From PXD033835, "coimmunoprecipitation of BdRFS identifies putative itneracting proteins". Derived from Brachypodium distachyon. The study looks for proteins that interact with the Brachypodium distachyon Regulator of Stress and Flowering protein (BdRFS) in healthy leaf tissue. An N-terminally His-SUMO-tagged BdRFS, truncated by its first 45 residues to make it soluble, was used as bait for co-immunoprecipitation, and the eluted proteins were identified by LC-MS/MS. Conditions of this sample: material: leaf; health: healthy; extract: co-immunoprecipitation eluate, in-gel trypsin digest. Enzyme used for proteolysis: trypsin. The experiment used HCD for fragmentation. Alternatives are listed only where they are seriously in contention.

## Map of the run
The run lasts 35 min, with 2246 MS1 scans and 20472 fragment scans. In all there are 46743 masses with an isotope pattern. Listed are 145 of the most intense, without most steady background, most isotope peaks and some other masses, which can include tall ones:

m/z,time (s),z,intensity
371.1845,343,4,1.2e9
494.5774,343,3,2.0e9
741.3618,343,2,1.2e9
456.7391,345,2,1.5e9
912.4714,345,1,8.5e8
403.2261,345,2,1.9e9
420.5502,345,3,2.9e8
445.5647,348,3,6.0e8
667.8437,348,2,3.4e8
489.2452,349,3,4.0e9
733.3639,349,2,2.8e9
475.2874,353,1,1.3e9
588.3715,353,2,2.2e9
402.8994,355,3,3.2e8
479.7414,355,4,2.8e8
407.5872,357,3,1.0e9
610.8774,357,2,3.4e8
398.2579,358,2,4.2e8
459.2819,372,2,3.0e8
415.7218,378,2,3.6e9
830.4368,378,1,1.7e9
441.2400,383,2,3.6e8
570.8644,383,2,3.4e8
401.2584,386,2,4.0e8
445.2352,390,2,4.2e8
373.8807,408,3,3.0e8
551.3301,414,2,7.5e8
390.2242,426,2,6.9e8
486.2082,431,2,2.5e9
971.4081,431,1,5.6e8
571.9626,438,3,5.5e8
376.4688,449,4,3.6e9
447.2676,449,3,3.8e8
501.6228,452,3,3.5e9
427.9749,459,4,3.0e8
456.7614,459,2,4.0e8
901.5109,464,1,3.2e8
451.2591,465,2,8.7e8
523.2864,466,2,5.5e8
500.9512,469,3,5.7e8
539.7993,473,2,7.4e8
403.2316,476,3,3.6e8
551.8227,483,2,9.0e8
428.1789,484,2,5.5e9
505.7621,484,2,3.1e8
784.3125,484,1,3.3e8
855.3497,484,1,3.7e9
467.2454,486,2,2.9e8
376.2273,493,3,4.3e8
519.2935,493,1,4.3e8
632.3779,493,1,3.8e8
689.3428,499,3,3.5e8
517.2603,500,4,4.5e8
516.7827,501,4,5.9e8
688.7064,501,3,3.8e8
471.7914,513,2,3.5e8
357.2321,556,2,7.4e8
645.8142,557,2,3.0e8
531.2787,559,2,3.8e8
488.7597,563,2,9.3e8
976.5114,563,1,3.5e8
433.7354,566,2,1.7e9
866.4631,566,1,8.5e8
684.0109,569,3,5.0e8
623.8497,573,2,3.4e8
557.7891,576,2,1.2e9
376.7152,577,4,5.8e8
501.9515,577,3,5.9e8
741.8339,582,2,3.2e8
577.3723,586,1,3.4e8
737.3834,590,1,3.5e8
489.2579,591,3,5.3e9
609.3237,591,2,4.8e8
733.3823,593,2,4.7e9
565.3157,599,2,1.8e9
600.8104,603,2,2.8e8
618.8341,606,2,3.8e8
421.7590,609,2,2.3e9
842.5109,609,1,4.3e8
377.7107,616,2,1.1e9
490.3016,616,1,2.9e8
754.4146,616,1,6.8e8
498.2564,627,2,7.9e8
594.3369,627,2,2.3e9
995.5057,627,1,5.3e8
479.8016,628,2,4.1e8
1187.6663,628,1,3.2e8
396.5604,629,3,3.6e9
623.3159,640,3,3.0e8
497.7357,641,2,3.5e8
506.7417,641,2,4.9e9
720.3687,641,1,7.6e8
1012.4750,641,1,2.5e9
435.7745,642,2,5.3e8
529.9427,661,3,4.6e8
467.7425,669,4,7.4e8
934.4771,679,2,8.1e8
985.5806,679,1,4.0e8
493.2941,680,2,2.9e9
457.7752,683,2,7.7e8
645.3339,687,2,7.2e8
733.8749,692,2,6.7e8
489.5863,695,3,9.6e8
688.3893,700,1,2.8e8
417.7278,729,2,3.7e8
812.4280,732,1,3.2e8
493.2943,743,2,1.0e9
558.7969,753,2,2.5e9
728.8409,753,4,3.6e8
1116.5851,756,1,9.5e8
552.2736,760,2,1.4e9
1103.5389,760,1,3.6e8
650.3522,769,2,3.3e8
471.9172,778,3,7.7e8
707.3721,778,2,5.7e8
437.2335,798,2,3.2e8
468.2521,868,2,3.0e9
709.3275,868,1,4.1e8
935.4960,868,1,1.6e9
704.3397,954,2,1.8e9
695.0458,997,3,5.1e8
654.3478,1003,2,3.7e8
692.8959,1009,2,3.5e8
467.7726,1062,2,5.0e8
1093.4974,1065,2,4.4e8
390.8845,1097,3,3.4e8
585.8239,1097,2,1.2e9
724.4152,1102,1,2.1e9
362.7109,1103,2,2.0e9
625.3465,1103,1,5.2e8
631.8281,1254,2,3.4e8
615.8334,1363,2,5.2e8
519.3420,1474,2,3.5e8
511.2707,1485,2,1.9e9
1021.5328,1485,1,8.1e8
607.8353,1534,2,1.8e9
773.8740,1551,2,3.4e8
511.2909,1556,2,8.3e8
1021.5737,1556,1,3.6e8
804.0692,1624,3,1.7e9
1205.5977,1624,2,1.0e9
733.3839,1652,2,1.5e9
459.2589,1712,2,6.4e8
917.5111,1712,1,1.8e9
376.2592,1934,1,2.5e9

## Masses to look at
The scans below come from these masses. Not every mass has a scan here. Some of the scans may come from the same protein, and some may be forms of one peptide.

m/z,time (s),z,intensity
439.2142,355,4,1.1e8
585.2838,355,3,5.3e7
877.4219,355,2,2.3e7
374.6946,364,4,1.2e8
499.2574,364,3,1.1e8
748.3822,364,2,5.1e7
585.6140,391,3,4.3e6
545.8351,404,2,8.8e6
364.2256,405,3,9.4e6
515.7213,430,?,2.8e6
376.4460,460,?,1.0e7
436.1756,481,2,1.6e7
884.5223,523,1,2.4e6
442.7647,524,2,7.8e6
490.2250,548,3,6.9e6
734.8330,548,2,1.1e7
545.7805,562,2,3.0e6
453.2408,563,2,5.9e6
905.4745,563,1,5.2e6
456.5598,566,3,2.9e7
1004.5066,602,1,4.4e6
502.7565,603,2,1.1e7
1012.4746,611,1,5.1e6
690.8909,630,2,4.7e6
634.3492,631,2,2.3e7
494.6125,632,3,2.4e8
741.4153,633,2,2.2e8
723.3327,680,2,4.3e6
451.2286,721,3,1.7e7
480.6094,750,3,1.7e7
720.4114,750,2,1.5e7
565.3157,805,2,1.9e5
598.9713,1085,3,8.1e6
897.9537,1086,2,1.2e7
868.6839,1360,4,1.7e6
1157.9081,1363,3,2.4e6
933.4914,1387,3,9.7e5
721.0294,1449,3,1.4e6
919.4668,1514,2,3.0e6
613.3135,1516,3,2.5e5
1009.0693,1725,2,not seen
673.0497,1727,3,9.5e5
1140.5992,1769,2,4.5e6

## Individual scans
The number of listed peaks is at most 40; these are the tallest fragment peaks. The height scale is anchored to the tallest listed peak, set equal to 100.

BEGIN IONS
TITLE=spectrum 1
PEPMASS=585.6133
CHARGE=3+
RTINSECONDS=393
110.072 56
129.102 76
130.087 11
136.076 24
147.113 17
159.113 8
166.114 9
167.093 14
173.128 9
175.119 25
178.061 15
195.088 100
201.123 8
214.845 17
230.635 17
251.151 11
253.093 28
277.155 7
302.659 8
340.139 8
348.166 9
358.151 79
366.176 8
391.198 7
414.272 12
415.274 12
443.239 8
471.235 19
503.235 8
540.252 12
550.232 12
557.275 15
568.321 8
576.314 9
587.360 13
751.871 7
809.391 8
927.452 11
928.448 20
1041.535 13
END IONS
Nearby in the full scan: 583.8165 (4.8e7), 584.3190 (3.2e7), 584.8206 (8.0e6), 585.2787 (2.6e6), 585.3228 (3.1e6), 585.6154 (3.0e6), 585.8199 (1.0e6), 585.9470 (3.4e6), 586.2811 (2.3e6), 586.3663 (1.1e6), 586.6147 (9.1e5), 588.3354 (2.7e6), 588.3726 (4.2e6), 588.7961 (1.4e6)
Peptide candidates:
1. HDLHISAYGEGN[+0.9840]ERR (95%)
Protein: Glutamine synthetase (LOC100842712, I1J2T4)
What each peak is:
ion	m/z
imm. H	110.072
b2	253.093
y1	175.119
imm. Y	136.076
y3 2+	230.635
y4-H2O	557.275
y2 2+	166.114
b3-H2O	348.166
b3	366.176
y3-NH3	443.239
y14 2+	809.391
b4	503.235
y13 2+	751.871

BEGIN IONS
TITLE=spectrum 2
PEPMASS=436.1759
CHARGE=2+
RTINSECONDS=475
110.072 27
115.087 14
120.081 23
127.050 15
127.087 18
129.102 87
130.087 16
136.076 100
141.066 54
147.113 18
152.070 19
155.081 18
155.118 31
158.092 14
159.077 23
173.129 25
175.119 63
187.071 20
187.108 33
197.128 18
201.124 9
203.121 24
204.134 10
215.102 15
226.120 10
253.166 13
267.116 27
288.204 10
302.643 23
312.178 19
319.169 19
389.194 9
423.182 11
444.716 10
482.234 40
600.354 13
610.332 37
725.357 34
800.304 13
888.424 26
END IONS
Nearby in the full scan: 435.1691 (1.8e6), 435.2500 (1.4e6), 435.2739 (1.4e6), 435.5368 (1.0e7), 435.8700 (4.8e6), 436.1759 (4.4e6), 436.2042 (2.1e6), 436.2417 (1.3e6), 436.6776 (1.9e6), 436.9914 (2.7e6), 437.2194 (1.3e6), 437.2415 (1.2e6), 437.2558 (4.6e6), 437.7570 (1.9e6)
Peptide candidates: no confident match

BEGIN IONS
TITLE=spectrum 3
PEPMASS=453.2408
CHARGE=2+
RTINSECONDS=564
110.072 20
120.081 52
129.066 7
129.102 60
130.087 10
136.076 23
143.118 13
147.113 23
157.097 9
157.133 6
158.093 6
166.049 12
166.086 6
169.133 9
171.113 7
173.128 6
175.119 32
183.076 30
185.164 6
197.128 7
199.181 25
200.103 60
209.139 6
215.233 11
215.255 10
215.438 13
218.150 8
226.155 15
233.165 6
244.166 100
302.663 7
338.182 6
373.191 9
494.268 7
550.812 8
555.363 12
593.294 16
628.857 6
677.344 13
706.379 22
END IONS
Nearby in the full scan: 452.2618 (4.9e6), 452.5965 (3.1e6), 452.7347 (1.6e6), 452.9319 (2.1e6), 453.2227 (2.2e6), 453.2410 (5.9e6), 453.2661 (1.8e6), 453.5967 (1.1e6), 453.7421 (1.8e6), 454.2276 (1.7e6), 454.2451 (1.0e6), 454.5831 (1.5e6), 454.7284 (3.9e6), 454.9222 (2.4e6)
Peptide candidates:
1. AQIFSDPK (98%)
Protein: Glutamine synthetase (LOC100842712, I1J2T4)
What each peak is:
ion	m/z
y2	244.166
y1-H2O	129.102
b2	200.103
imm. F	120.081
b2-NH3	183.076
y1	147.113
y6	706.379
y5	593.294
y2-H2O	226.155
y1-NH3	130.087

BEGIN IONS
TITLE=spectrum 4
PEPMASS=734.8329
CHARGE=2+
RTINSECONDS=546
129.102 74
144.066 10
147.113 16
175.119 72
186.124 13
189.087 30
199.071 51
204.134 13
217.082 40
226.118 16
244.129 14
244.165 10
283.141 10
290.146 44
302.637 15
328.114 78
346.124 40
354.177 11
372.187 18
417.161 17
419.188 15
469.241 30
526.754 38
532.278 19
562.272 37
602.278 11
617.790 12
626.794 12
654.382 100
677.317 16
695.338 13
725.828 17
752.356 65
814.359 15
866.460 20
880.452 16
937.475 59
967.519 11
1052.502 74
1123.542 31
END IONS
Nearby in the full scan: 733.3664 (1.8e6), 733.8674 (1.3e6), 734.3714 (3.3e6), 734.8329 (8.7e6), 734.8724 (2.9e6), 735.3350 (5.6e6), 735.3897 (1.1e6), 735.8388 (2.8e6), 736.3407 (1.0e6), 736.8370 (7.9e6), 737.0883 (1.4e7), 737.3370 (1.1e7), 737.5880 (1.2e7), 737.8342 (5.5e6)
Peptide candidates:
1. DTEAN[+0.9840]GKGYLEDR (99%)
Protein: Glutamine synthetase (LOC100842712, I1J2T4)
What each peak is:
ion	m/z
b3-H2O	328.114
y9	1052.502
y1	175.119
y6	752.356
y8	937.475
b2-H2O	199.071
y2	290.146
b2	217.082
b3	346.124
y9 2+	526.754
y10 2+	562.272
y10	1123.542
a2	189.087
y8 2+	469.241
int. AN[+0.9840]GK	372.187
b4	417.161
prec-H2O 2+	725.828
y7	880.452
y12 2+	677.317
y3	419.188
int. GK	186.124
y5	695.338
y11 2+	626.794
y11-H2O 2+	617.790

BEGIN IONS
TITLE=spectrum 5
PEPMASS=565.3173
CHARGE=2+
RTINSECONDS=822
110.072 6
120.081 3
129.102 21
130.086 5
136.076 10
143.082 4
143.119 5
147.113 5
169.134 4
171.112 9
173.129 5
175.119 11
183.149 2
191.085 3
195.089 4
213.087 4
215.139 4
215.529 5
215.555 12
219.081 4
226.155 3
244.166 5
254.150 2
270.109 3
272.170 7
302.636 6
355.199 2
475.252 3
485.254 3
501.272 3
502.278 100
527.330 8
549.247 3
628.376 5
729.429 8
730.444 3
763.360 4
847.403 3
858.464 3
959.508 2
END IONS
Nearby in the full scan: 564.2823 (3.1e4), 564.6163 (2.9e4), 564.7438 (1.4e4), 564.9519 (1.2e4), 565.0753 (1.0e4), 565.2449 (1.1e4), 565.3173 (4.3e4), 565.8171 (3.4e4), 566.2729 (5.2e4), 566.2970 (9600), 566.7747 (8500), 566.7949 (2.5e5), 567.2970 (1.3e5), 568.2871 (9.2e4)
Peptide candidates:
1. LGTETTGVVPR (99%)
Protein: Glutamine synthetase (LOC100842712, I1J2T4)
What each peak is:
ion	m/z
y1	175.119
b2	171.112
y5	527.330
y7	729.429
y2	272.170
a3	244.166
a2	143.119
y6	628.376
b9	858.464
y9	959.508
b3-H2O	254.150

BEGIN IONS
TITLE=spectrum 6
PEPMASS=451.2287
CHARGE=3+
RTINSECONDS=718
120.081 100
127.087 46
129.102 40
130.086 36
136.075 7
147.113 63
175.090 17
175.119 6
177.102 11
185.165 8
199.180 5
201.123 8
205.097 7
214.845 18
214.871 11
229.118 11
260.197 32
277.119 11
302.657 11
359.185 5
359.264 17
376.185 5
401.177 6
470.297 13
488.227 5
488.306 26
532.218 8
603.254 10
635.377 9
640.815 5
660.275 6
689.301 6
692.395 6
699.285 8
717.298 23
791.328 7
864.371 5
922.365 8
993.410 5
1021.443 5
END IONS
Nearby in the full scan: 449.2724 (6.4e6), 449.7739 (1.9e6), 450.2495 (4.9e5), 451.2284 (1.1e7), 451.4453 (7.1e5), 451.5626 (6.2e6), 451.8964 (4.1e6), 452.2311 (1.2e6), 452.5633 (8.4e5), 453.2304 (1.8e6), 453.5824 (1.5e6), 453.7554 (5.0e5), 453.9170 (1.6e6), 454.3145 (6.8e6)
Peptide candidates:
1. AMREDGGFEVIK (99%)
Protein: Glutamine synthetase (LOC100842712, I1J2T4)
What each peak is:
ion	m/z
imm. F	120.081
y1	147.113
y1-H2O	129.102
y1-NH3	130.086
y2	260.197
y4	488.306
b7	717.298
y3	359.264
a2	175.090
y4-H2O	470.297
int. GF-CO	177.102
int. EV	229.118
int. FE	277.119
b5	603.254
y5	635.377
int. EV-CO	201.123
b7-H2O	699.285
int. MRED	532.218
int. GF	205.097
y6	692.395
b6	660.275
a7	689.301
int. RED	401.177
b8	864.371
b4	488.227
y11 2+	640.815
int. FEV	376.185
b9	993.410
b3	359.185

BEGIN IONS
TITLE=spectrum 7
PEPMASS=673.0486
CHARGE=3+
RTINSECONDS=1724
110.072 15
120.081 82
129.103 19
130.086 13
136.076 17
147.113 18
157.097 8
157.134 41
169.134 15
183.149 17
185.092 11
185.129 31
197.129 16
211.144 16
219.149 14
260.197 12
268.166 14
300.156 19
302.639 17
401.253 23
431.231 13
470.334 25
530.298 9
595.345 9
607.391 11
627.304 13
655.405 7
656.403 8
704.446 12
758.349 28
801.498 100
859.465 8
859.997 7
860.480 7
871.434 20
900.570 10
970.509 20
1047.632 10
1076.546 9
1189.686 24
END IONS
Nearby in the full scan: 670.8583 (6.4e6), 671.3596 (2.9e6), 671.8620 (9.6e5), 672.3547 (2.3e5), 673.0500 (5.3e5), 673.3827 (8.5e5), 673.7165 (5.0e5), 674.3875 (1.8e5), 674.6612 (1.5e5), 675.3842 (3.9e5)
Peptide candidates:
1. SPLSGGQMLVFVPPHPLIK (99%)
Protein: uracil phosphoribosyltransferase (LOC100821601, I1HIU1)
What each peak is:
ion	m/z
y7	801.498
imm. F	120.081
b8	758.349
y4	470.334
y7 2+	401.253
b9	871.434
b10	970.509
y1-H2O	129.103
y1	147.113
int. PL-CO	183.149
int. PL	211.144
int. VP	197.129
imm. H	110.072
int. VP-CO	169.134
y1-NH3	130.086
b7	627.304
y6	704.446
y2	260.197
y5	607.391
b2	185.092
y9	1047.632
y8	900.570
a2	157.097
y16 2+	860.480

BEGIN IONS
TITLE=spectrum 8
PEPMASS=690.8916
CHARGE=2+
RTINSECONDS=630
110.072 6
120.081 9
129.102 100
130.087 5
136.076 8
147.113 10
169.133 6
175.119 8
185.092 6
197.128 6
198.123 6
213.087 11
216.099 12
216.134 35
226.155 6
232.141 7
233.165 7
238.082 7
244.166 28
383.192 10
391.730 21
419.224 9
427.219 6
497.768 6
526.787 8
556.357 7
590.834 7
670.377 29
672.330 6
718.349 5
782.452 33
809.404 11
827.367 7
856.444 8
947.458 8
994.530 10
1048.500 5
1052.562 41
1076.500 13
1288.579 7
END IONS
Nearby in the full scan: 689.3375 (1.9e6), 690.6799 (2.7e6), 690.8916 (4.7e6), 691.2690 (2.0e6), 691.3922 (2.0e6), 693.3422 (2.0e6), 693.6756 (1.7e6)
Peptide candidates:
1. ISKPVADPSELPK (99%)
Protein: Glutamine synthetase (LOC100842712, I1J2T4)
What each peak is:
ion	m/z
y1-H2O	129.102
y10	1052.562
y6	670.377
y2	244.166
int. PVAD	383.192
y1	147.113
y8	856.444
y10 2+	526.787
y11 2+	590.834
y2-H2O	226.155
int. PSEL	427.219
y1-NH3	130.087

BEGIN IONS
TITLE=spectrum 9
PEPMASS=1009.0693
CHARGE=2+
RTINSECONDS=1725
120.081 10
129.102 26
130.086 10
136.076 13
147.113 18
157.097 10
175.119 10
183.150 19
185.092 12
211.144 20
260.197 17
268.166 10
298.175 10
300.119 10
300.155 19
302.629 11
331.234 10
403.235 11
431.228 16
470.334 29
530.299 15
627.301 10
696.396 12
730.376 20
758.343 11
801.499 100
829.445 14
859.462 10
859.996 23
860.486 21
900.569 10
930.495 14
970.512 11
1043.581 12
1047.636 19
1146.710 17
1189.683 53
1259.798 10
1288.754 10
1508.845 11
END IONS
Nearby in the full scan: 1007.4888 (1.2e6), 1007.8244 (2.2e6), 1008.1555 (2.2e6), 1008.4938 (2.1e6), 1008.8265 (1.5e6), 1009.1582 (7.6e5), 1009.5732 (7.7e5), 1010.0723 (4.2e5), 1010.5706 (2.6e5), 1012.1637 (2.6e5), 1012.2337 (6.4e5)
Same neutral mass as scan 7, at another charge and at about the same time. Shared peaks include that scan's b10, y1, y2, y4, y7, y8, y9 and y16 2+.
Peptide candidates:
1. SPLSGGQMLVFVPPHPLIK (99%)
Protein: uracil phosphoribosyltransferase (LOC100821601, I1HIU1)
What each peak is:
ion	m/z
y7	801.499
y4	470.334
y1-H2O	129.102
y16 2+	860.486
int. PL	211.144
y9	1047.636
int. PL-CO	183.150
y1	147.113
y10	1146.710
y2	260.197
b2	185.092
b8	758.343
b10	970.512
y11	1259.798
a2	157.097
y1-NH3	130.086
b3	298.175
imm. F	120.081
y8	900.569

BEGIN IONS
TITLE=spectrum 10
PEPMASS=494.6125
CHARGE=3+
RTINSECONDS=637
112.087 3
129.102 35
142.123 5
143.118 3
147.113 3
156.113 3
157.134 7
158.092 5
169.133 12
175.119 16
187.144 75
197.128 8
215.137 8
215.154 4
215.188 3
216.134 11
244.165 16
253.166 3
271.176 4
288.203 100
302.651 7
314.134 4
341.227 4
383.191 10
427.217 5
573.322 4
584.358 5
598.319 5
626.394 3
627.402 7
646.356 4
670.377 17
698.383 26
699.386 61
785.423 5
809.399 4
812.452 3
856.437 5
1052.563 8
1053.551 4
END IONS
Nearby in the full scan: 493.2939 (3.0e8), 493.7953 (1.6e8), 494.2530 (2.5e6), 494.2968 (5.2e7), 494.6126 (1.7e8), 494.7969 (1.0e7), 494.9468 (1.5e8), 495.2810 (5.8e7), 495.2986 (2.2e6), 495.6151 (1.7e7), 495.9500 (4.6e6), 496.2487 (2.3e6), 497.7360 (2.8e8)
Compared with scan 8, this peptide measures about 101.05 Da heavier. Recurring here: scan 8's y1, y2, y6, y8 and y10.
Peptide candidates:
1. TISKPVADPSELPK (99%)
Protein: Glutamine synthetase (LOC100842712, I1J2T4)
What each peak is:
ion	m/z
a2	187.144
y1-H2O	129.102
y6	670.377
y2	244.165
int. PVAD	383.191
b2-H2O	197.128
b2	215.137
y10	1052.563
y8	856.437
int. PSEL	427.217
y5	573.322
int. PSE	314.134
y1	147.113
b8	812.452
b6	626.394

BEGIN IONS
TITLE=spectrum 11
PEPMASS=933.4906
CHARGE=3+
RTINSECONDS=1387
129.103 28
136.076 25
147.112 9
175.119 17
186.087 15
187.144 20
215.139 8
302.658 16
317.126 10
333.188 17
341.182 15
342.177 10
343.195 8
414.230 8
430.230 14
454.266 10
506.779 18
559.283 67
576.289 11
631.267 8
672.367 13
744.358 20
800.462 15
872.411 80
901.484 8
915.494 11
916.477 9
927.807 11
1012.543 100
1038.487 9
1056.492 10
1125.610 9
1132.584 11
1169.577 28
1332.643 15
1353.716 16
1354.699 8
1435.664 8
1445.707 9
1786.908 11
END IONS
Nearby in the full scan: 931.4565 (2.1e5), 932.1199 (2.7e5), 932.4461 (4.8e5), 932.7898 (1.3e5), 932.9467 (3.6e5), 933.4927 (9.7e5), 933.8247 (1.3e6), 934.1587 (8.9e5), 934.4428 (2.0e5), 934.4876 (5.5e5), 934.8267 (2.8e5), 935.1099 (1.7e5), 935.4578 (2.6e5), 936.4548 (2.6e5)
Peptide candidates:
1. RDEETLQPSIYLNNLPDKIPEGTR (90%)
Protein: uracil phosphoribosyltransferase (LOC100821601, I1HIU1)
What each peak is:
ion	m/z
y9	1012.543
b7	872.411
y5	559.283
b10	1169.577
imm. Y	136.076
b6	744.358
int. TL-CO	187.144
y9 2+	506.779
y3	333.188
y1	175.119
y12	1353.716
b11	1332.643
int. PDK	341.182
y7	800.462
y6	672.367
b15	1786.908
y8	915.494
prec-NH3 3+	927.807
b10-H2O 2+	576.289
b9	1056.492
int. LNN	342.177
int. LPDK	454.266
b9-H2O	1038.487
b5	631.267
int. TL	215.139
int. TLQ	343.195

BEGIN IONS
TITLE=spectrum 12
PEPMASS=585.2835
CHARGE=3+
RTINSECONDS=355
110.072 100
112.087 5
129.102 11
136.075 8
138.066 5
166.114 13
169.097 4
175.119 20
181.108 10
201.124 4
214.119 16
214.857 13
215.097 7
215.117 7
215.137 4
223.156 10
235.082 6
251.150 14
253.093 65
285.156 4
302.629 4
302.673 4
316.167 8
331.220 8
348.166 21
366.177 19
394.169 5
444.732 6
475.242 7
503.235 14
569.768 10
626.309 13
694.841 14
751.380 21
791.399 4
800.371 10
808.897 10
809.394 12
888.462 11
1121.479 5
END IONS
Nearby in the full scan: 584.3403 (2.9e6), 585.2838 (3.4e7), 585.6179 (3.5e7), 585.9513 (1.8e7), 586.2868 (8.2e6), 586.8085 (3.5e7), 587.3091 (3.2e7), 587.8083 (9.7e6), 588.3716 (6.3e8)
Against scan 1, the neutral mass is about 0.99 Da lighter. The peaks in common include scan 1's b2, b3, b4, y1 and y2 2+. Shifted by that mass, divided by the ion's charge: that scan's y13 2+ to 751.380, y14 2+ to 808.897.
Peptide candidates:
1. HDLHISAYGEGNERR (99%)
Protein: Glutamine synthetase (LOC100842712, I1J2T4)
What each peak is:
ion	m/z
imm. H	110.072
b2	253.093
y13 2+	751.380
b3-H2O	348.166
y1	175.119
b3	366.177
int. LH	251.150
b4	503.235
y12 2+	694.841
y2 2+	166.114
y11 2+	626.309
y14 2+ 13C	809.394
int. LH-CO	223.156
y14 2+	808.897
y7-NH3	800.371
y10 2+	569.768
y2	331.220
imm. Y	136.075
y5 2+	316.167
a4	475.242
b2-H2O	235.082
imm. R-NH3	112.087
int. IS	201.124

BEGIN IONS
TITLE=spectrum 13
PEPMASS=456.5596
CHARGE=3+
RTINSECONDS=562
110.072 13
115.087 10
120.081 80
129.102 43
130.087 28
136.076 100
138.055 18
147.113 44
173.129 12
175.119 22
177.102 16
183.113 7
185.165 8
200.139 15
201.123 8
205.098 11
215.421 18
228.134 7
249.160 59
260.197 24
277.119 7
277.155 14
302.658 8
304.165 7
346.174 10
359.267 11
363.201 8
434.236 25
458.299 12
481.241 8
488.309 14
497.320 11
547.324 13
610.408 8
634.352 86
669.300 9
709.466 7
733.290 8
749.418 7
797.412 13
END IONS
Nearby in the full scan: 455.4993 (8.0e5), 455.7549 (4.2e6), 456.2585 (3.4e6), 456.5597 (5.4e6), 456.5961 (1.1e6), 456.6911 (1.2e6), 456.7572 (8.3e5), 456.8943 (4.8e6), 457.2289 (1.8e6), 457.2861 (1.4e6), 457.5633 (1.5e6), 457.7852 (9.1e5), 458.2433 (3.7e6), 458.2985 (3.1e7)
Relative to scan 6, the neutral mass is about 15.99 Da heavier. Recurring here: that scan's y1, y2, y3 and y4. Moved by the same mass: that scan's b7 to 733.290.
Peptide candidates:
1. AM[+15.9949]REDGGFEVIK (99%)
Protein: Glutamine synthetase (LOC100842712, I1J2T4)
What each peak is:
ion	m/z
imm. F	120.081
y1	147.113
y1-H2O	129.102
y1-NH3	130.087
y2	260.197
y4	488.309
y3	359.267
b7	733.290
y7	749.418
Looks chimeric with: LYSIASTR (2+), giving y1 175.119, b2 277.155, y3 363.201, y4 434.236, y5 547.324, y6 634.352, y7 797.412

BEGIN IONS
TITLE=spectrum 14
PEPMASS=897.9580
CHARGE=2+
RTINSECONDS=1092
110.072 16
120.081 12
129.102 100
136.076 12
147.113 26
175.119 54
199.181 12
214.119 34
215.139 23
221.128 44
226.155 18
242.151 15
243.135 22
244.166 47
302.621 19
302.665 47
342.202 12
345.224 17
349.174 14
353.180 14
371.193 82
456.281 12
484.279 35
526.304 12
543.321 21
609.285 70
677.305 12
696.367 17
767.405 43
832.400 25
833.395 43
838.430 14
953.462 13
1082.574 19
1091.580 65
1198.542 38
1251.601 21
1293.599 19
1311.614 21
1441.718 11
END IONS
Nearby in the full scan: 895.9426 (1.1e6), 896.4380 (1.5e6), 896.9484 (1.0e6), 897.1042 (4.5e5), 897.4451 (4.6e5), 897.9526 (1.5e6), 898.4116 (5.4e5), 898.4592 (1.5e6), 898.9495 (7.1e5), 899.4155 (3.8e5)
Peptide candidates:
1. LEQLLNMDTKPYSDK (99%)
Protein: Glutamine synthetase (LOC100842712, I1J2T4)
What each peak is:
ion	m/z
y1-H2O	129.102
b3	371.193
y5	609.285
y10	1198.542
b4	484.279
y1	147.113
y14-H2O 2+	832.400
a2	215.139
b2	243.135
y11	1311.614
y11-H2O	1293.599
y3	349.174
y7	838.430
b3-H2O	353.180
y8	953.462
imm. Y	136.076
a4	456.281
Looks chimeric with: VNTDDC[+57.0215]PNIASTYGIR (2+), giving y1 175.119, b2 214.119, y3 345.224, y6 696.367, y7 767.405, y10 1091.580

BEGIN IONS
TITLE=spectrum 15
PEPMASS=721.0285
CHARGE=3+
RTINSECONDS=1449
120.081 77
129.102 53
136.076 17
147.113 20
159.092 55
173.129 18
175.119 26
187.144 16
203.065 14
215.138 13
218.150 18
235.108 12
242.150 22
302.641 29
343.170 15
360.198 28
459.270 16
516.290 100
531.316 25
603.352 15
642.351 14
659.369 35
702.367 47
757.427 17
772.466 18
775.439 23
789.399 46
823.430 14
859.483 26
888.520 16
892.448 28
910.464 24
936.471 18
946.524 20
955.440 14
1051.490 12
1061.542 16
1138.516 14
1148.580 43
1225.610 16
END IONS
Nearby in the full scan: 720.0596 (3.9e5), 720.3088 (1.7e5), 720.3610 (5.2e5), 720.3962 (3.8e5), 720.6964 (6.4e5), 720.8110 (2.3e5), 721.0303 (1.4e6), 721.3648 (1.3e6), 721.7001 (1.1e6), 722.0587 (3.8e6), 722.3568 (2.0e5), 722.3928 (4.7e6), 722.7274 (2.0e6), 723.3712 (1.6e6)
Peptide candidates:
1. LTGLHETASISDFSWGVANR (99%)
Protein: Glutamine synthetase (LOC100842712, I1J2T4)
What each peak is:
ion	m/z
y5	516.290
imm. F	120.081
imm. W	159.092
y6	702.367
y7	789.399
b9-H2O	892.448
y3	360.198
y1	175.119
b9	910.464
y8	936.471
y4	459.270
b12	1225.610
a2	187.144
y3-NH3	343.170
y10	1138.516
int. SD	203.065
b8	823.430
b2	215.138
y9	1051.490
int. FS	235.108

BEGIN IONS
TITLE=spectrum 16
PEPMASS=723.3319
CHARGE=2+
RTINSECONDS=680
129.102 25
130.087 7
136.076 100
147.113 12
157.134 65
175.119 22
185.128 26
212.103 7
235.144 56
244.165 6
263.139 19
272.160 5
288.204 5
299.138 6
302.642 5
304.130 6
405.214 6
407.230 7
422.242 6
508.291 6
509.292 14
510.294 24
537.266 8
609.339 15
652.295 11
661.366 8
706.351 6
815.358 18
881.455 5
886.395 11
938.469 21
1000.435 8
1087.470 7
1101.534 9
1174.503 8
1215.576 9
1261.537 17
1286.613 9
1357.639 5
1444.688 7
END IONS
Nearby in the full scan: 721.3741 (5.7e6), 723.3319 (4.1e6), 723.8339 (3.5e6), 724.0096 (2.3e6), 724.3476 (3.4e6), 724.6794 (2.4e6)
Peptide candidates:
1. AISSSNAYDDQFK (99%)
Protein: Uncharacterized protein (LOC100830710, I1HUS3)
What each peak is:
ion	m/z
imm. Y	136.076
a2	157.134
b2	185.128
y1-H2O	129.102
y6	815.358
y11	1261.537
y1	147.113
y5	652.295
y7	886.395
y4	537.266
y8	1000.435
y10	1174.503
y9	1087.470
y1-NH3	130.087
a3	244.165
y3	422.242
y3-NH3	405.214
b3	272.160

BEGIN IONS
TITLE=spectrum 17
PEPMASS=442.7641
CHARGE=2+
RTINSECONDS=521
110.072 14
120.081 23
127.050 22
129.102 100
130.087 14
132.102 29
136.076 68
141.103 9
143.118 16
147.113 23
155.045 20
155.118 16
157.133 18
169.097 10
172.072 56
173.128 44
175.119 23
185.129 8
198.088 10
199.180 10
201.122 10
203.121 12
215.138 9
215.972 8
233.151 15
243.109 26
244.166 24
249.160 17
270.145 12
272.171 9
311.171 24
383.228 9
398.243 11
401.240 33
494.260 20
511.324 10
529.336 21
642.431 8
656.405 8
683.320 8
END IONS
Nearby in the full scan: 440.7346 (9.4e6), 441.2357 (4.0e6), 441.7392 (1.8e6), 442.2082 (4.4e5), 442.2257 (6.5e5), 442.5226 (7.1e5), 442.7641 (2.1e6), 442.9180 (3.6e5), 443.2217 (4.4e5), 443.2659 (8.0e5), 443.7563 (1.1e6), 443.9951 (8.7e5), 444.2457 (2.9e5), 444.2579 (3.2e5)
Peptide candidates:
1. GNALKPATL (99%)
Protein: Uncharacterized protein (LOC100830710, I1HUS3)
What each peak is:
ion	m/z
b2	172.072
y4	401.240
y1	132.102
b3	243.109
y5	529.336
b2-NH3	155.045
y2	233.151
int. PAT	270.145
int. KPAT	398.243
y5-H2O	511.324
y2-H2O	215.138
y4-H2O	383.228

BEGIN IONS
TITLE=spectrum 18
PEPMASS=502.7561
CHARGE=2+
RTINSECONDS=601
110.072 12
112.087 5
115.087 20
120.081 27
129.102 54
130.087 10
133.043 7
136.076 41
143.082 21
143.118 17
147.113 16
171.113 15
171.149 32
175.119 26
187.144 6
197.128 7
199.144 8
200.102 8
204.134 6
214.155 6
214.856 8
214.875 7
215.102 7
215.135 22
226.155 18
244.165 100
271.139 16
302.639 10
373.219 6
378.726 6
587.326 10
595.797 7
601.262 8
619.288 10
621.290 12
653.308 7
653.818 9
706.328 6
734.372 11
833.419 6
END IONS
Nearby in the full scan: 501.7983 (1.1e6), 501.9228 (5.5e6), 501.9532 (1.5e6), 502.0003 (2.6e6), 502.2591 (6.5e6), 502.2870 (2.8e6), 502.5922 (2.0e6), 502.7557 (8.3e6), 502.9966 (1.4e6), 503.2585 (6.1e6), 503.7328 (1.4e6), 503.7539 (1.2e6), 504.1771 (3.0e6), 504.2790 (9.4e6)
Peptide candidates:
1. AAQIFS[+27.9949]DPK (85%)
Protein: Glutamine synthetase (LOC100842712, I1J2T4)
What each peak is:
ion	m/z
y2	244.165
y1-H2O	129.102
imm. F	120.081
b2	143.082
a2	115.087
y2-H2O	226.155
b3	271.139
y1	147.113
y5	621.290
y6	734.372
y1-NH3	130.087
y5-NH3 2+	302.639

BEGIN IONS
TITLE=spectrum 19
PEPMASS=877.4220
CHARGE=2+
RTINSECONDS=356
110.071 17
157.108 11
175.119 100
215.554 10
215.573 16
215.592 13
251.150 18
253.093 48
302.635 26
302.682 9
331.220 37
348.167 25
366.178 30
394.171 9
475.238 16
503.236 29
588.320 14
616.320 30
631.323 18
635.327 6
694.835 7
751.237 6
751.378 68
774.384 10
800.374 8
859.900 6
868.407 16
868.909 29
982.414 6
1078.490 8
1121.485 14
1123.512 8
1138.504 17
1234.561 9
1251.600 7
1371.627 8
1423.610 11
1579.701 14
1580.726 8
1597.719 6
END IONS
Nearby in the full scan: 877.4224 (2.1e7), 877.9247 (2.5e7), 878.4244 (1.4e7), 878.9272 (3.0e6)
Same neutral mass as scan 12, at another charge and at about the same time. Shared peaks include scan 12's b2, b3, b4, y1, y2, y12 2+ and y13 2+.
Peptide candidates:
1. HDLHISAYGEGNERR (99%)
Protein: Glutamine synthetase (LOC100842712, I1J2T4)
What each peak is:
ion	m/z
y1	175.119
y13 2+	751.378
b2	253.093
y2	331.220
b3	366.178
b5	616.320
b4	503.236
prec-NH3 2+	868.909
b3-H2O	348.167
int. LH	251.150
y5	631.323
imm. H	110.071
y10	1138.504
prec-H2O 2+	868.407
a4	475.238
b14	1579.701
y10-NH3	1121.485
a5	588.320
b13	1423.610
y1-H2O	157.108
b7	774.384
y11-NH3	1234.561
y12-NH3	1371.627
y7-NH3	800.374
b10	1123.512
y11	1251.600
y12 2+	694.835

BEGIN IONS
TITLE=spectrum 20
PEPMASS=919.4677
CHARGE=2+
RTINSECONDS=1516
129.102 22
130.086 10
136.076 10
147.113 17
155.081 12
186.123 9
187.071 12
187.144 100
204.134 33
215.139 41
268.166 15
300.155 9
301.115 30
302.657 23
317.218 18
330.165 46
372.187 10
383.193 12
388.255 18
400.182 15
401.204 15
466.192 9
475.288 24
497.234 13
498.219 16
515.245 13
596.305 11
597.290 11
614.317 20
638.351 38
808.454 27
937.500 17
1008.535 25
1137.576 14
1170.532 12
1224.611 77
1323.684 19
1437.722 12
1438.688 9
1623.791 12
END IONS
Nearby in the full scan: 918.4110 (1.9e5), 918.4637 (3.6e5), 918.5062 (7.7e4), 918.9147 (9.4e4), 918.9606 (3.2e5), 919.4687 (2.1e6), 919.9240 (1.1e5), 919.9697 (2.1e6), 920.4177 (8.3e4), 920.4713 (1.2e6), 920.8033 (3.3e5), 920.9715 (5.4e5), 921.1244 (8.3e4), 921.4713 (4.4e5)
Peptide candidates:
1. TIDANVSEAEGIYSALGK (99%)
Protein: Uncharacterized protein (LOC100830710, I1HUS3)
What each peak is:
ion	m/z
a2	187.144
y12	1224.611
b3	330.165
b2	215.139
y6	638.351
y2	204.134
int. DAN	301.115
y8	808.454
y10	1008.535
y5	475.288
y1-H2O	129.102
b6	614.317
y13	1323.684
y4	388.255
y3	317.218
y1	147.113
y9	937.500
b5-NH3	498.219
int. DANV	400.182
b4	401.204
y11	1137.576
b5-H2O	497.234
b5	515.245
y14	1437.722
y16	1623.791
int. DA	187.071
b4-H2O	383.193
b6-NH3	597.290
b6-H2O	596.305
imm. Y	136.076
int. ANVS	372.187
y1-NH3	130.086
y2-H2O	186.123
int. IDA	300.155

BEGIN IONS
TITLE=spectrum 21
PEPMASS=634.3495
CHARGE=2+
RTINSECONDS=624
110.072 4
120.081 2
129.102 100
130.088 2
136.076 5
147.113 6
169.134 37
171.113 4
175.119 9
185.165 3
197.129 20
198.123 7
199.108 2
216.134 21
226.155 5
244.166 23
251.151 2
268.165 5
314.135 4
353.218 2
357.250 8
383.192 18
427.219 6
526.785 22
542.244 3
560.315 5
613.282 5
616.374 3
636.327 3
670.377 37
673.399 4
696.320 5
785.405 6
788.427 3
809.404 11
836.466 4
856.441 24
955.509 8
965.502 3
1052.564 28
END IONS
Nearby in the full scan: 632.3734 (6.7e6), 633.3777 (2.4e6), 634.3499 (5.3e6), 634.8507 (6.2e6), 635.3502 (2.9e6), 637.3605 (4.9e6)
Against scan 8, this peptide measures about 113.08 Da lighter. The two peak together, so the shorter may have broken off the longer in the ion source. Shared peaks include that scan's y1, y2, y6, y8, y10 and y10 2+.
Peptide candidates:
1. SKPVADPSELPK (99%)
Protein: Glutamine synthetase (LOC100842712, I1J2T4)
What each peak is:
ion	m/z
y1-H2O	129.102
y6	670.377
int. PV-CO	169.134
y10	1052.564
y8	856.441
y2	244.166
y10 2+	526.785
b2	216.134
int. PV	197.129
b8-NH3 2+	383.192
y3	357.250
y9	955.509
b2-H2O	198.123
y7	785.405
int. PSEL	427.219
y1	147.113
int. PVA	268.165
y2-H2O	226.155
int. VA	171.113
int. PSE	314.135
y1-NH3	130.088
b2-NH3	199.108

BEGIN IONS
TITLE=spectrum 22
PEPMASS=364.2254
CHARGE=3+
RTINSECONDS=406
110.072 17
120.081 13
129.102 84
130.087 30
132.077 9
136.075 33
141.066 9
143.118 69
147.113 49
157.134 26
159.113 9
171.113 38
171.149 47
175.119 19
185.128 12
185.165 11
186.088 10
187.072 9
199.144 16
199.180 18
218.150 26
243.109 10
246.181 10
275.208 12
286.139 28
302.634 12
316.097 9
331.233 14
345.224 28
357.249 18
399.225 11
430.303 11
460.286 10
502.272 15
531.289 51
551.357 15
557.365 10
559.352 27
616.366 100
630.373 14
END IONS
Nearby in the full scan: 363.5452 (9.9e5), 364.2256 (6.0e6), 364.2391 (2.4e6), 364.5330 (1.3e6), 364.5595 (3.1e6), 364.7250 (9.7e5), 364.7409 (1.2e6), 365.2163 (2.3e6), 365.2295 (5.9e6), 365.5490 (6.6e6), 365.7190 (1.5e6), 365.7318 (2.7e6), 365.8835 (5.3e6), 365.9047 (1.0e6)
Peptide candidates:
1. LANQLYLKK (98%)
Protein: Uncharacterized protein (LOC100830710, I1HUS3)
What each peak is:
ion	m/z
y1-H2O	129.102
y1	147.113
imm. Y	136.075
y1-NH3	130.087
a2	157.134
y4	551.357
b2	185.128
y2	275.208

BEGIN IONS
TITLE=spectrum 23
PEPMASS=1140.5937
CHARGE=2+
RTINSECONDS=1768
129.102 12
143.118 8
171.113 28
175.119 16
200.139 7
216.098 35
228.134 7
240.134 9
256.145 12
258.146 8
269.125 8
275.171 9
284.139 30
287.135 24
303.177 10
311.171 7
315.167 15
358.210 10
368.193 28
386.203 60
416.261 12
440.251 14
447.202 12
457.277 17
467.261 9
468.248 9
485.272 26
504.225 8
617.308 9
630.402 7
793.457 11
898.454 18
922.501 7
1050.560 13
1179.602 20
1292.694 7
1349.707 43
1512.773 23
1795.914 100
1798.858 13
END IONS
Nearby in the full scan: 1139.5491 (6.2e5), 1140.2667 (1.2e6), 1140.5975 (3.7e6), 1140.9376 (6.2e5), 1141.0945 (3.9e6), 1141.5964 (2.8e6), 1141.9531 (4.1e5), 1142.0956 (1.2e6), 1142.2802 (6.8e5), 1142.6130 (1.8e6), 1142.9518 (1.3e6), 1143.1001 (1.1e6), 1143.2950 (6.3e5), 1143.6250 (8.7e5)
Peptide candidates:
1. VASQVPWYGIEQEYTLLQR (99%)
Protein: Glutamine synthetase (LOC100842712, I1J2T4)
What each peak is:
ion	m/z
y14	1795.914
b4	386.203
y11	1349.707
int. SQ	216.098
int. PW	284.139
b2	171.113
b4-H2O	368.193
b5	485.272
int. ASQ	287.135
y12	1512.773
y9	1179.602
y14 2+	898.454
a5	457.277
y1	175.119
int. SQV	315.167
y8	1050.560
int. PWY	447.202
int. PW-CO	256.145
y3	416.261
y6	793.457
a4	358.210
y2	303.177
b5-H2O	467.261
b5-NH3	468.248
b3-H2O	240.134
int. PWYGI	617.308
int. PWYG	504.225
a2	143.118
b3	258.146
int. ASQ-H2O	269.125
y7	922.501
int. QV-CO	200.139
y10	1292.694
int. QV	228.134

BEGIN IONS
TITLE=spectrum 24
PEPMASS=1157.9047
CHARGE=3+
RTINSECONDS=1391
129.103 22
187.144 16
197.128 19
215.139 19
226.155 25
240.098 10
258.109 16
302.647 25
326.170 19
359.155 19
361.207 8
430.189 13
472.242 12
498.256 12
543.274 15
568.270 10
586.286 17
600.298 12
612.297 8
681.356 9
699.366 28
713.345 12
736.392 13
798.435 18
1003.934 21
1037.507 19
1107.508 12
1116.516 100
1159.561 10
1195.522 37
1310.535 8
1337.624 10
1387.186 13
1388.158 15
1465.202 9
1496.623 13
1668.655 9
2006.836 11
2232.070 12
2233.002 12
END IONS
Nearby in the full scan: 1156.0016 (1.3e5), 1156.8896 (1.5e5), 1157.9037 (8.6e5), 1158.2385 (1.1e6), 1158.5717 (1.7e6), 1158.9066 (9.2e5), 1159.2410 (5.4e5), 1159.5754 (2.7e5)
Peptide candidates:
1. ITEQAGVVLTLDPKPIQGDWN[+0.9840]GAGC[+57.0215]HTNYSTK (90%)
Protein: Glutamine synthetase (LOC100842712, I1J2T4)
What each peak is:
ion	m/z
y20 2+	1116.516
y11	1195.522
b7	699.366
int. PK	226.155
y1-H2O	129.103
y18 2+	1003.934
b2	215.139
b3-H2O	326.170
b2-H2O	197.128
int. TEQ	359.155
b8	798.435
int. EQ	258.109
a2	187.144
b5	543.274
y25 2+	1387.186
y13	1496.623
y4	498.256
b6	600.298
b4	472.242
y6	713.345
y20-H2O 2+	1107.508
y18	2006.836
y24 2+	1337.624
int. EQ-H2O	240.098
y27 2+	1465.202
b7-H2O	681.356
y15	1668.655
y12	1310.535
y5	612.297

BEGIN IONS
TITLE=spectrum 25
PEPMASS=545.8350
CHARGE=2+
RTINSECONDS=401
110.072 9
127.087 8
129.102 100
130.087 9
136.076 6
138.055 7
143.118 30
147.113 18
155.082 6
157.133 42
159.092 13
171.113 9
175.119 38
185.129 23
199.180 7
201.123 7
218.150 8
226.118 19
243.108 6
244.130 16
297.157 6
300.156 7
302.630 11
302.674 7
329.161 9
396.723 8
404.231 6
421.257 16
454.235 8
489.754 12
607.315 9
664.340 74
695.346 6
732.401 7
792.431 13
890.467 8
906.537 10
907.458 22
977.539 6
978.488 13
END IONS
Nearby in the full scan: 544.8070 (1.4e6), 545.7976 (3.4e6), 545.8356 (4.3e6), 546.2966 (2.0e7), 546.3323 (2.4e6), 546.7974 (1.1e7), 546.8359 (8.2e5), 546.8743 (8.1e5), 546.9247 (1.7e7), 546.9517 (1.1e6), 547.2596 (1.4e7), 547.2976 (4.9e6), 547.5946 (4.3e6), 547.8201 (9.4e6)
Peptide candidates:
1. LANQLYLKK (90%)
Protein: Uncharacterized protein (LOC100830710, I1HUS3)
What each peak is:
ion	m/z
y1-H2O	129.102
a2	157.133
b2	185.129
y1	147.113
y7	906.537
y1-NH3	130.087
imm. Y	136.076

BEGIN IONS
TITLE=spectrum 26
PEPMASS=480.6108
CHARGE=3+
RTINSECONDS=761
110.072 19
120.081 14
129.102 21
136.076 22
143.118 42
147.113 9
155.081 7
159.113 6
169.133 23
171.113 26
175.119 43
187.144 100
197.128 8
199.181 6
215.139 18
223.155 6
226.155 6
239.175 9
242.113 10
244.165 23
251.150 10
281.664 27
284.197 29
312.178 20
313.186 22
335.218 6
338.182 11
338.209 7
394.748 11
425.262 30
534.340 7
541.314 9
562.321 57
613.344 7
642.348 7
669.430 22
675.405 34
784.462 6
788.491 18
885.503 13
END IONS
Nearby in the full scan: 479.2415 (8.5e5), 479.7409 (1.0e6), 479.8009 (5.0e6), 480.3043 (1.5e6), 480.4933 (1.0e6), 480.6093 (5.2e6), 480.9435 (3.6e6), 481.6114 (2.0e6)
Peptide candidates:
1. TLSGPVTDPSKLPK (99%)
Protein: Glutamine synthetase (LOC100845598, I1IFI7)
What each peak is:
ion	m/z
a2	187.144
y2	244.165
y6	669.430
int. PSK	313.186
y1-H2O	129.102
b2	215.139
y8	885.503
int. SGP	242.113
y1	147.113
y10 2+	541.314
b2-H2O	197.128
y12 2+	613.344
y2-H2O	226.155
y7	784.462
y6 2+	335.218

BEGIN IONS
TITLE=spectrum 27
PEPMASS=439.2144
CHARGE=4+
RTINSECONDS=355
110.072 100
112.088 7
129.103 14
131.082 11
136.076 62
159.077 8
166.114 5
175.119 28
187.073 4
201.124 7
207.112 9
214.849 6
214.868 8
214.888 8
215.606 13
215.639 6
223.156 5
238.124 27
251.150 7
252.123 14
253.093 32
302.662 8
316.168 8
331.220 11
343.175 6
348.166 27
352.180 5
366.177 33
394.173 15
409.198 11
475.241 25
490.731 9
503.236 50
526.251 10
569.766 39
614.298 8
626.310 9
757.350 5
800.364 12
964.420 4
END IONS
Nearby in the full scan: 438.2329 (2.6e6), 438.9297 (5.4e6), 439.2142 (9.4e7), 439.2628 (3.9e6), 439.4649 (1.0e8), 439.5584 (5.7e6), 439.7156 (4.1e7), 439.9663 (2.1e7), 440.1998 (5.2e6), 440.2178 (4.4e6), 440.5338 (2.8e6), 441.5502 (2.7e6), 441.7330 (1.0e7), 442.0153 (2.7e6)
Same neutral mass as scan 12, at another charge and at about the same time. The peaks in common include that scan's b3, b4, y1, y2, y2 2+, y5 2+, y10 2+ and y11 2+.
Peptide candidates:
1. HDLHISAYGEGNERR (99%)
Protein: Glutamine synthetase (LOC100842712, I1J2T4)
What each peak is:
ion	m/z
imm. H	110.072
imm. Y	136.076
b4	503.236
y10 2+	569.766
b3	366.177
b2	253.093
y1	175.119
b3-H2O	348.166
a4	475.241
b4 2+	252.123
y7-NH3	800.364
y2	331.220
y7 2+	409.198
int. SA-CO	131.082
y9 2+	526.251
y11 2+	626.310
y8 2+	490.731
int. SA	159.077
y5-NH3	614.298
y5 2+	316.168
int. IS	201.124
int. LH	251.150
imm. R-NH3	112.088
b6-H2O 2+	343.175
int. LH-CO	223.156
b6 2+	352.180
y2 2+	166.114
int. GE	187.073

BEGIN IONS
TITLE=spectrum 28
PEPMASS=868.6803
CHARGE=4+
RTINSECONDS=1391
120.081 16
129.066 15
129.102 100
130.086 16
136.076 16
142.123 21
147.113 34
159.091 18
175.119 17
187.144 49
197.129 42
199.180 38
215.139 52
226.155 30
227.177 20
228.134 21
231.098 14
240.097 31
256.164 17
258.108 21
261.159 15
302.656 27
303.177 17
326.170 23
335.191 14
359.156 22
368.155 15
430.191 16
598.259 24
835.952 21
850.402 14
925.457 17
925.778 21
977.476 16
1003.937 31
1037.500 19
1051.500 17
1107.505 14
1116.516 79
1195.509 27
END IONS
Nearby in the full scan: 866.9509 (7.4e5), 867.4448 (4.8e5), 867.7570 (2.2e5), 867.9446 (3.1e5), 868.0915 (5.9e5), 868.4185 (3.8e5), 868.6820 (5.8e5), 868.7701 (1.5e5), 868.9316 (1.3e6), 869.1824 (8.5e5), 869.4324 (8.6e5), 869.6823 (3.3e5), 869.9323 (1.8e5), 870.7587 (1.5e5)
The same neutral mass as scan 24, at another charge and at about the same time. Recurring here: that scan's b2, y11, y18 2+ and y20 2+.
Peptide candidates:
1. ITEQAGVVLTLDPKPIQGDWN[+0.9840]GAGC[+57.0215]HTNYSTK (50%)
Protein: Glutamine synthetase (LOC100842712, I1J2T4), if the peptide is right
What each peak is:
ion	m/z
y1-H2O	129.102
y20 2+	1116.516
b2	215.139
a2	187.144
b2-H2O	197.129
y1	147.113
int. EQ-H2O	240.097
y18 2+	1003.937
int. PK	226.155
y11	1195.509
y11 2+	598.259
b3-H2O	326.170
int. TEQ	359.156
int. EQ	258.108
int. AGV	228.134
imm. W	159.091
int. GVV	256.164
int. TEQA	430.191
y1-NH3	130.086
imm. Y	136.076
int. AG	129.066
y7	850.402
int. TE	231.098
y3	335.191
y20-H2O 2+	1107.505

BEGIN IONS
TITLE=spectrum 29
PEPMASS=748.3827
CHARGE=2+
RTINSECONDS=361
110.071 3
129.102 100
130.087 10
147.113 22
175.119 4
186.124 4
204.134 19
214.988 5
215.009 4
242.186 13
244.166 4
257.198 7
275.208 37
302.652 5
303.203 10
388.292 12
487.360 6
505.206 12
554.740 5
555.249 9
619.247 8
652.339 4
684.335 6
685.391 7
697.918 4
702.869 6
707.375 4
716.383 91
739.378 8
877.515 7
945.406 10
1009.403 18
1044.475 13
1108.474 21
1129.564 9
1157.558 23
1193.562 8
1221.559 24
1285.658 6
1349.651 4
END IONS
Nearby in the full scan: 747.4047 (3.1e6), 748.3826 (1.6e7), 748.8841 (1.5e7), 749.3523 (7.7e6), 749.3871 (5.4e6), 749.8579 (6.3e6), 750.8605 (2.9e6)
Compared with scan 13, this peptide measures about 128.09 Da heavier. Shared peaks include that scan's y1. Shifted by that mass: scan 13's y2 to 388.292 (y3 here), y3 to 487.360 (y4 here), y7 to 877.515 (y8 here).
Peptide candidates:
1. AM[+15.9949]REDGGFEVIKK (90%)
Protein: Glutamine synthetase (LOC100842712, I1J2T4)
What each peak is:
ion	m/z
y1-H2O	129.102
prec-CH4SO 2+	716.383
y2	275.208
b11	1221.559
b11-CH4SO	1157.558
y1	147.113
b10	1108.474
b9	1009.403
b10-CH4SO	1044.475
b9 2+	505.206
y3	388.292
b9-CH4SO	945.406
y1-NH3	130.087
b5-CH4SO	555.249
b5	619.247
prec-H2O 2+	739.378
a11	1193.562
y2-H2O	257.198
y8	877.515
y4	487.360
b12-CH4SO	1285.658
b10 2+	554.740
b12	1349.651

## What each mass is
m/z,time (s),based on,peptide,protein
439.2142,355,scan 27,HDLHISAYGEGNERR,Glutamine synthetase (I1J2T4)
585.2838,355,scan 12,HDLHISAYGEGNERR,Glutamine synthetase (I1J2T4)
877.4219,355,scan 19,HDLHISAYGEGNERR,Glutamine synthetase (I1J2T4)
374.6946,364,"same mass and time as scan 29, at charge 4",AM[+15.9949]REDGGFEVIKK,Glutamine synthetase (I1J2T4)
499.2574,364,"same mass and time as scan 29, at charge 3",AM[+15.9949]REDGGFEVIKK,Glutamine synthetase (I1J2T4)
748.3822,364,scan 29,AM[+15.9949]REDGGFEVIKK,Glutamine synthetase (I1J2T4)
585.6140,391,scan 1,HDLHISAYGEGN[+0.9840]ERR,Glutamine synthetase (I1J2T4)
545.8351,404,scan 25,LANQLYLKK,Uncharacterized protein (I1HUS3)
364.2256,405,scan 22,LANQLYLKK,Uncharacterized protein (I1HUS3)
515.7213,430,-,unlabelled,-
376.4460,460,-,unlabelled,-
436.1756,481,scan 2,unlabelled,-
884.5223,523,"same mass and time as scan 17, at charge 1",GNALKPATL,Uncharacterized protein (I1HUS3)
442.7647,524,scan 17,GNALKPATL,Uncharacterized protein (I1HUS3)
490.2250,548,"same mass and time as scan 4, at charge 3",DTEAN[+0.9840]GKGYLEDR,Glutamine synthetase (I1J2T4)
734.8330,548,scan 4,DTEAN[+0.9840]GKGYLEDR,Glutamine synthetase (I1J2T4)
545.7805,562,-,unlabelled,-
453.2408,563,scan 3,AQIFSDPK,Glutamine synthetase (I1J2T4)
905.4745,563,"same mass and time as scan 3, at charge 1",AQIFSDPK,Glutamine synthetase (I1J2T4)
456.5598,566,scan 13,AM[+15.9949]REDGGFEVIK,Glutamine synthetase (I1J2T4)
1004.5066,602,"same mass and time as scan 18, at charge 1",AAQIFS[+27.9949]DPK,Glutamine synthetase (I1J2T4)
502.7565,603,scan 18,AAQIFS[+27.9949]DPK,Glutamine synthetase (I1J2T4)
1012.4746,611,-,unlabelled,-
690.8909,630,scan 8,ISKPVADPSELPK,Glutamine synthetase (I1J2T4)
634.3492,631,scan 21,SKPVADPSELPK,Glutamine synthetase (I1J2T4)
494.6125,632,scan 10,TISKPVADPSELPK,Glutamine synthetase (I1J2T4)
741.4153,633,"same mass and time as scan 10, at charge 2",TISKPVADPSELPK,Glutamine synthetase (I1J2T4)
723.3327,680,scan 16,AISSSNAYDDQFK,Uncharacterized protein (I1HUS3)
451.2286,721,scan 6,AMREDGGFEVIK,Glutamine synthetase (I1J2T4)
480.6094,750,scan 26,TLSGPVTDPSKLPK,Glutamine synthetase (I1IFI7)
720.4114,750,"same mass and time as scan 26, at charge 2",TLSGPVTDPSKLPK,Glutamine synthetase (I1IFI7)
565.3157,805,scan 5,LGTETTGVVPR,Glutamine synthetase (I1J2T4)
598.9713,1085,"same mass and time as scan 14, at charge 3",LEQLLNMDTKPYSDK,Glutamine synthetase (I1J2T4)
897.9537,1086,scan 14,LEQLLNMDTKPYSDK,Glutamine synthetase (I1J2T4)
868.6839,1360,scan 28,ITEQAGVVLTLDPKPIQGDWN[+0.9840]GAGC[+57.0215]HTNYSTK (uncertain),"Glutamine synthetase (I1J2T4), if the peptide is right"
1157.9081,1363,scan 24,ITEQAGVVLTLDPKPIQGDWN[+0.9840]GAGC[+57.0215]HTNYSTK,Glutamine synthetase (I1J2T4)
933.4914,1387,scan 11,RDEETLQPSIYLNNLPDKIPEGTR,uracil phosphoribosyltransferase (I1HIU1)
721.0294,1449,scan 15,LTGLHETASISDFSWGVANR,Glutamine synthetase (I1J2T4)
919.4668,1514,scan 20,TIDANVSEAEGIYSALGK,Uncharacterized protein (I1HUS3)
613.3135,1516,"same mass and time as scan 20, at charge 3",TIDANVSEAEGIYSALGK,Uncharacterized protein (I1HUS3)
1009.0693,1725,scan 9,SPLSGGQMLVFVPPHPLIK,uracil phosphoribosyltransferase (I1HIU1)
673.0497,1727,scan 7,SPLSGGQMLVFVPPHPLIK,uracil phosphoribosyltransferase (I1HIU1)
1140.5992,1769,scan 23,VASQVPWYGIEQEYTLLQR,Glutamine synthetase (I1J2T4)

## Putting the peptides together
- Scans 1, 3, 4, 5, 6, 8, 10, 12, 13, 14, 15, 18, 19, 21, 23, 24, 27 and 29: 14 peptides of Glutamine synthetase (LOC100842712, I1J2T4). These scans cover residues 51-76, 97-110, 168-195, 282-326, 335-369 and 378-390 of its 430 residues. Scan 28 may belong here too.
- Scans 7, 9 and 11: 2 peptides of uracil phosphoribosyltransferase (LOC100821601, I1HIU1). These scans cover residues 75-93 and 186-209 of its 293 residues.
- Scans 16, 17, 20, 22 and 25: 4 peptides of Uncharacterized protein (LOC100830710, I1HUS3). These scans cover residues 112-124, 295-303, 369-386 and 421-429 of its 429 residues.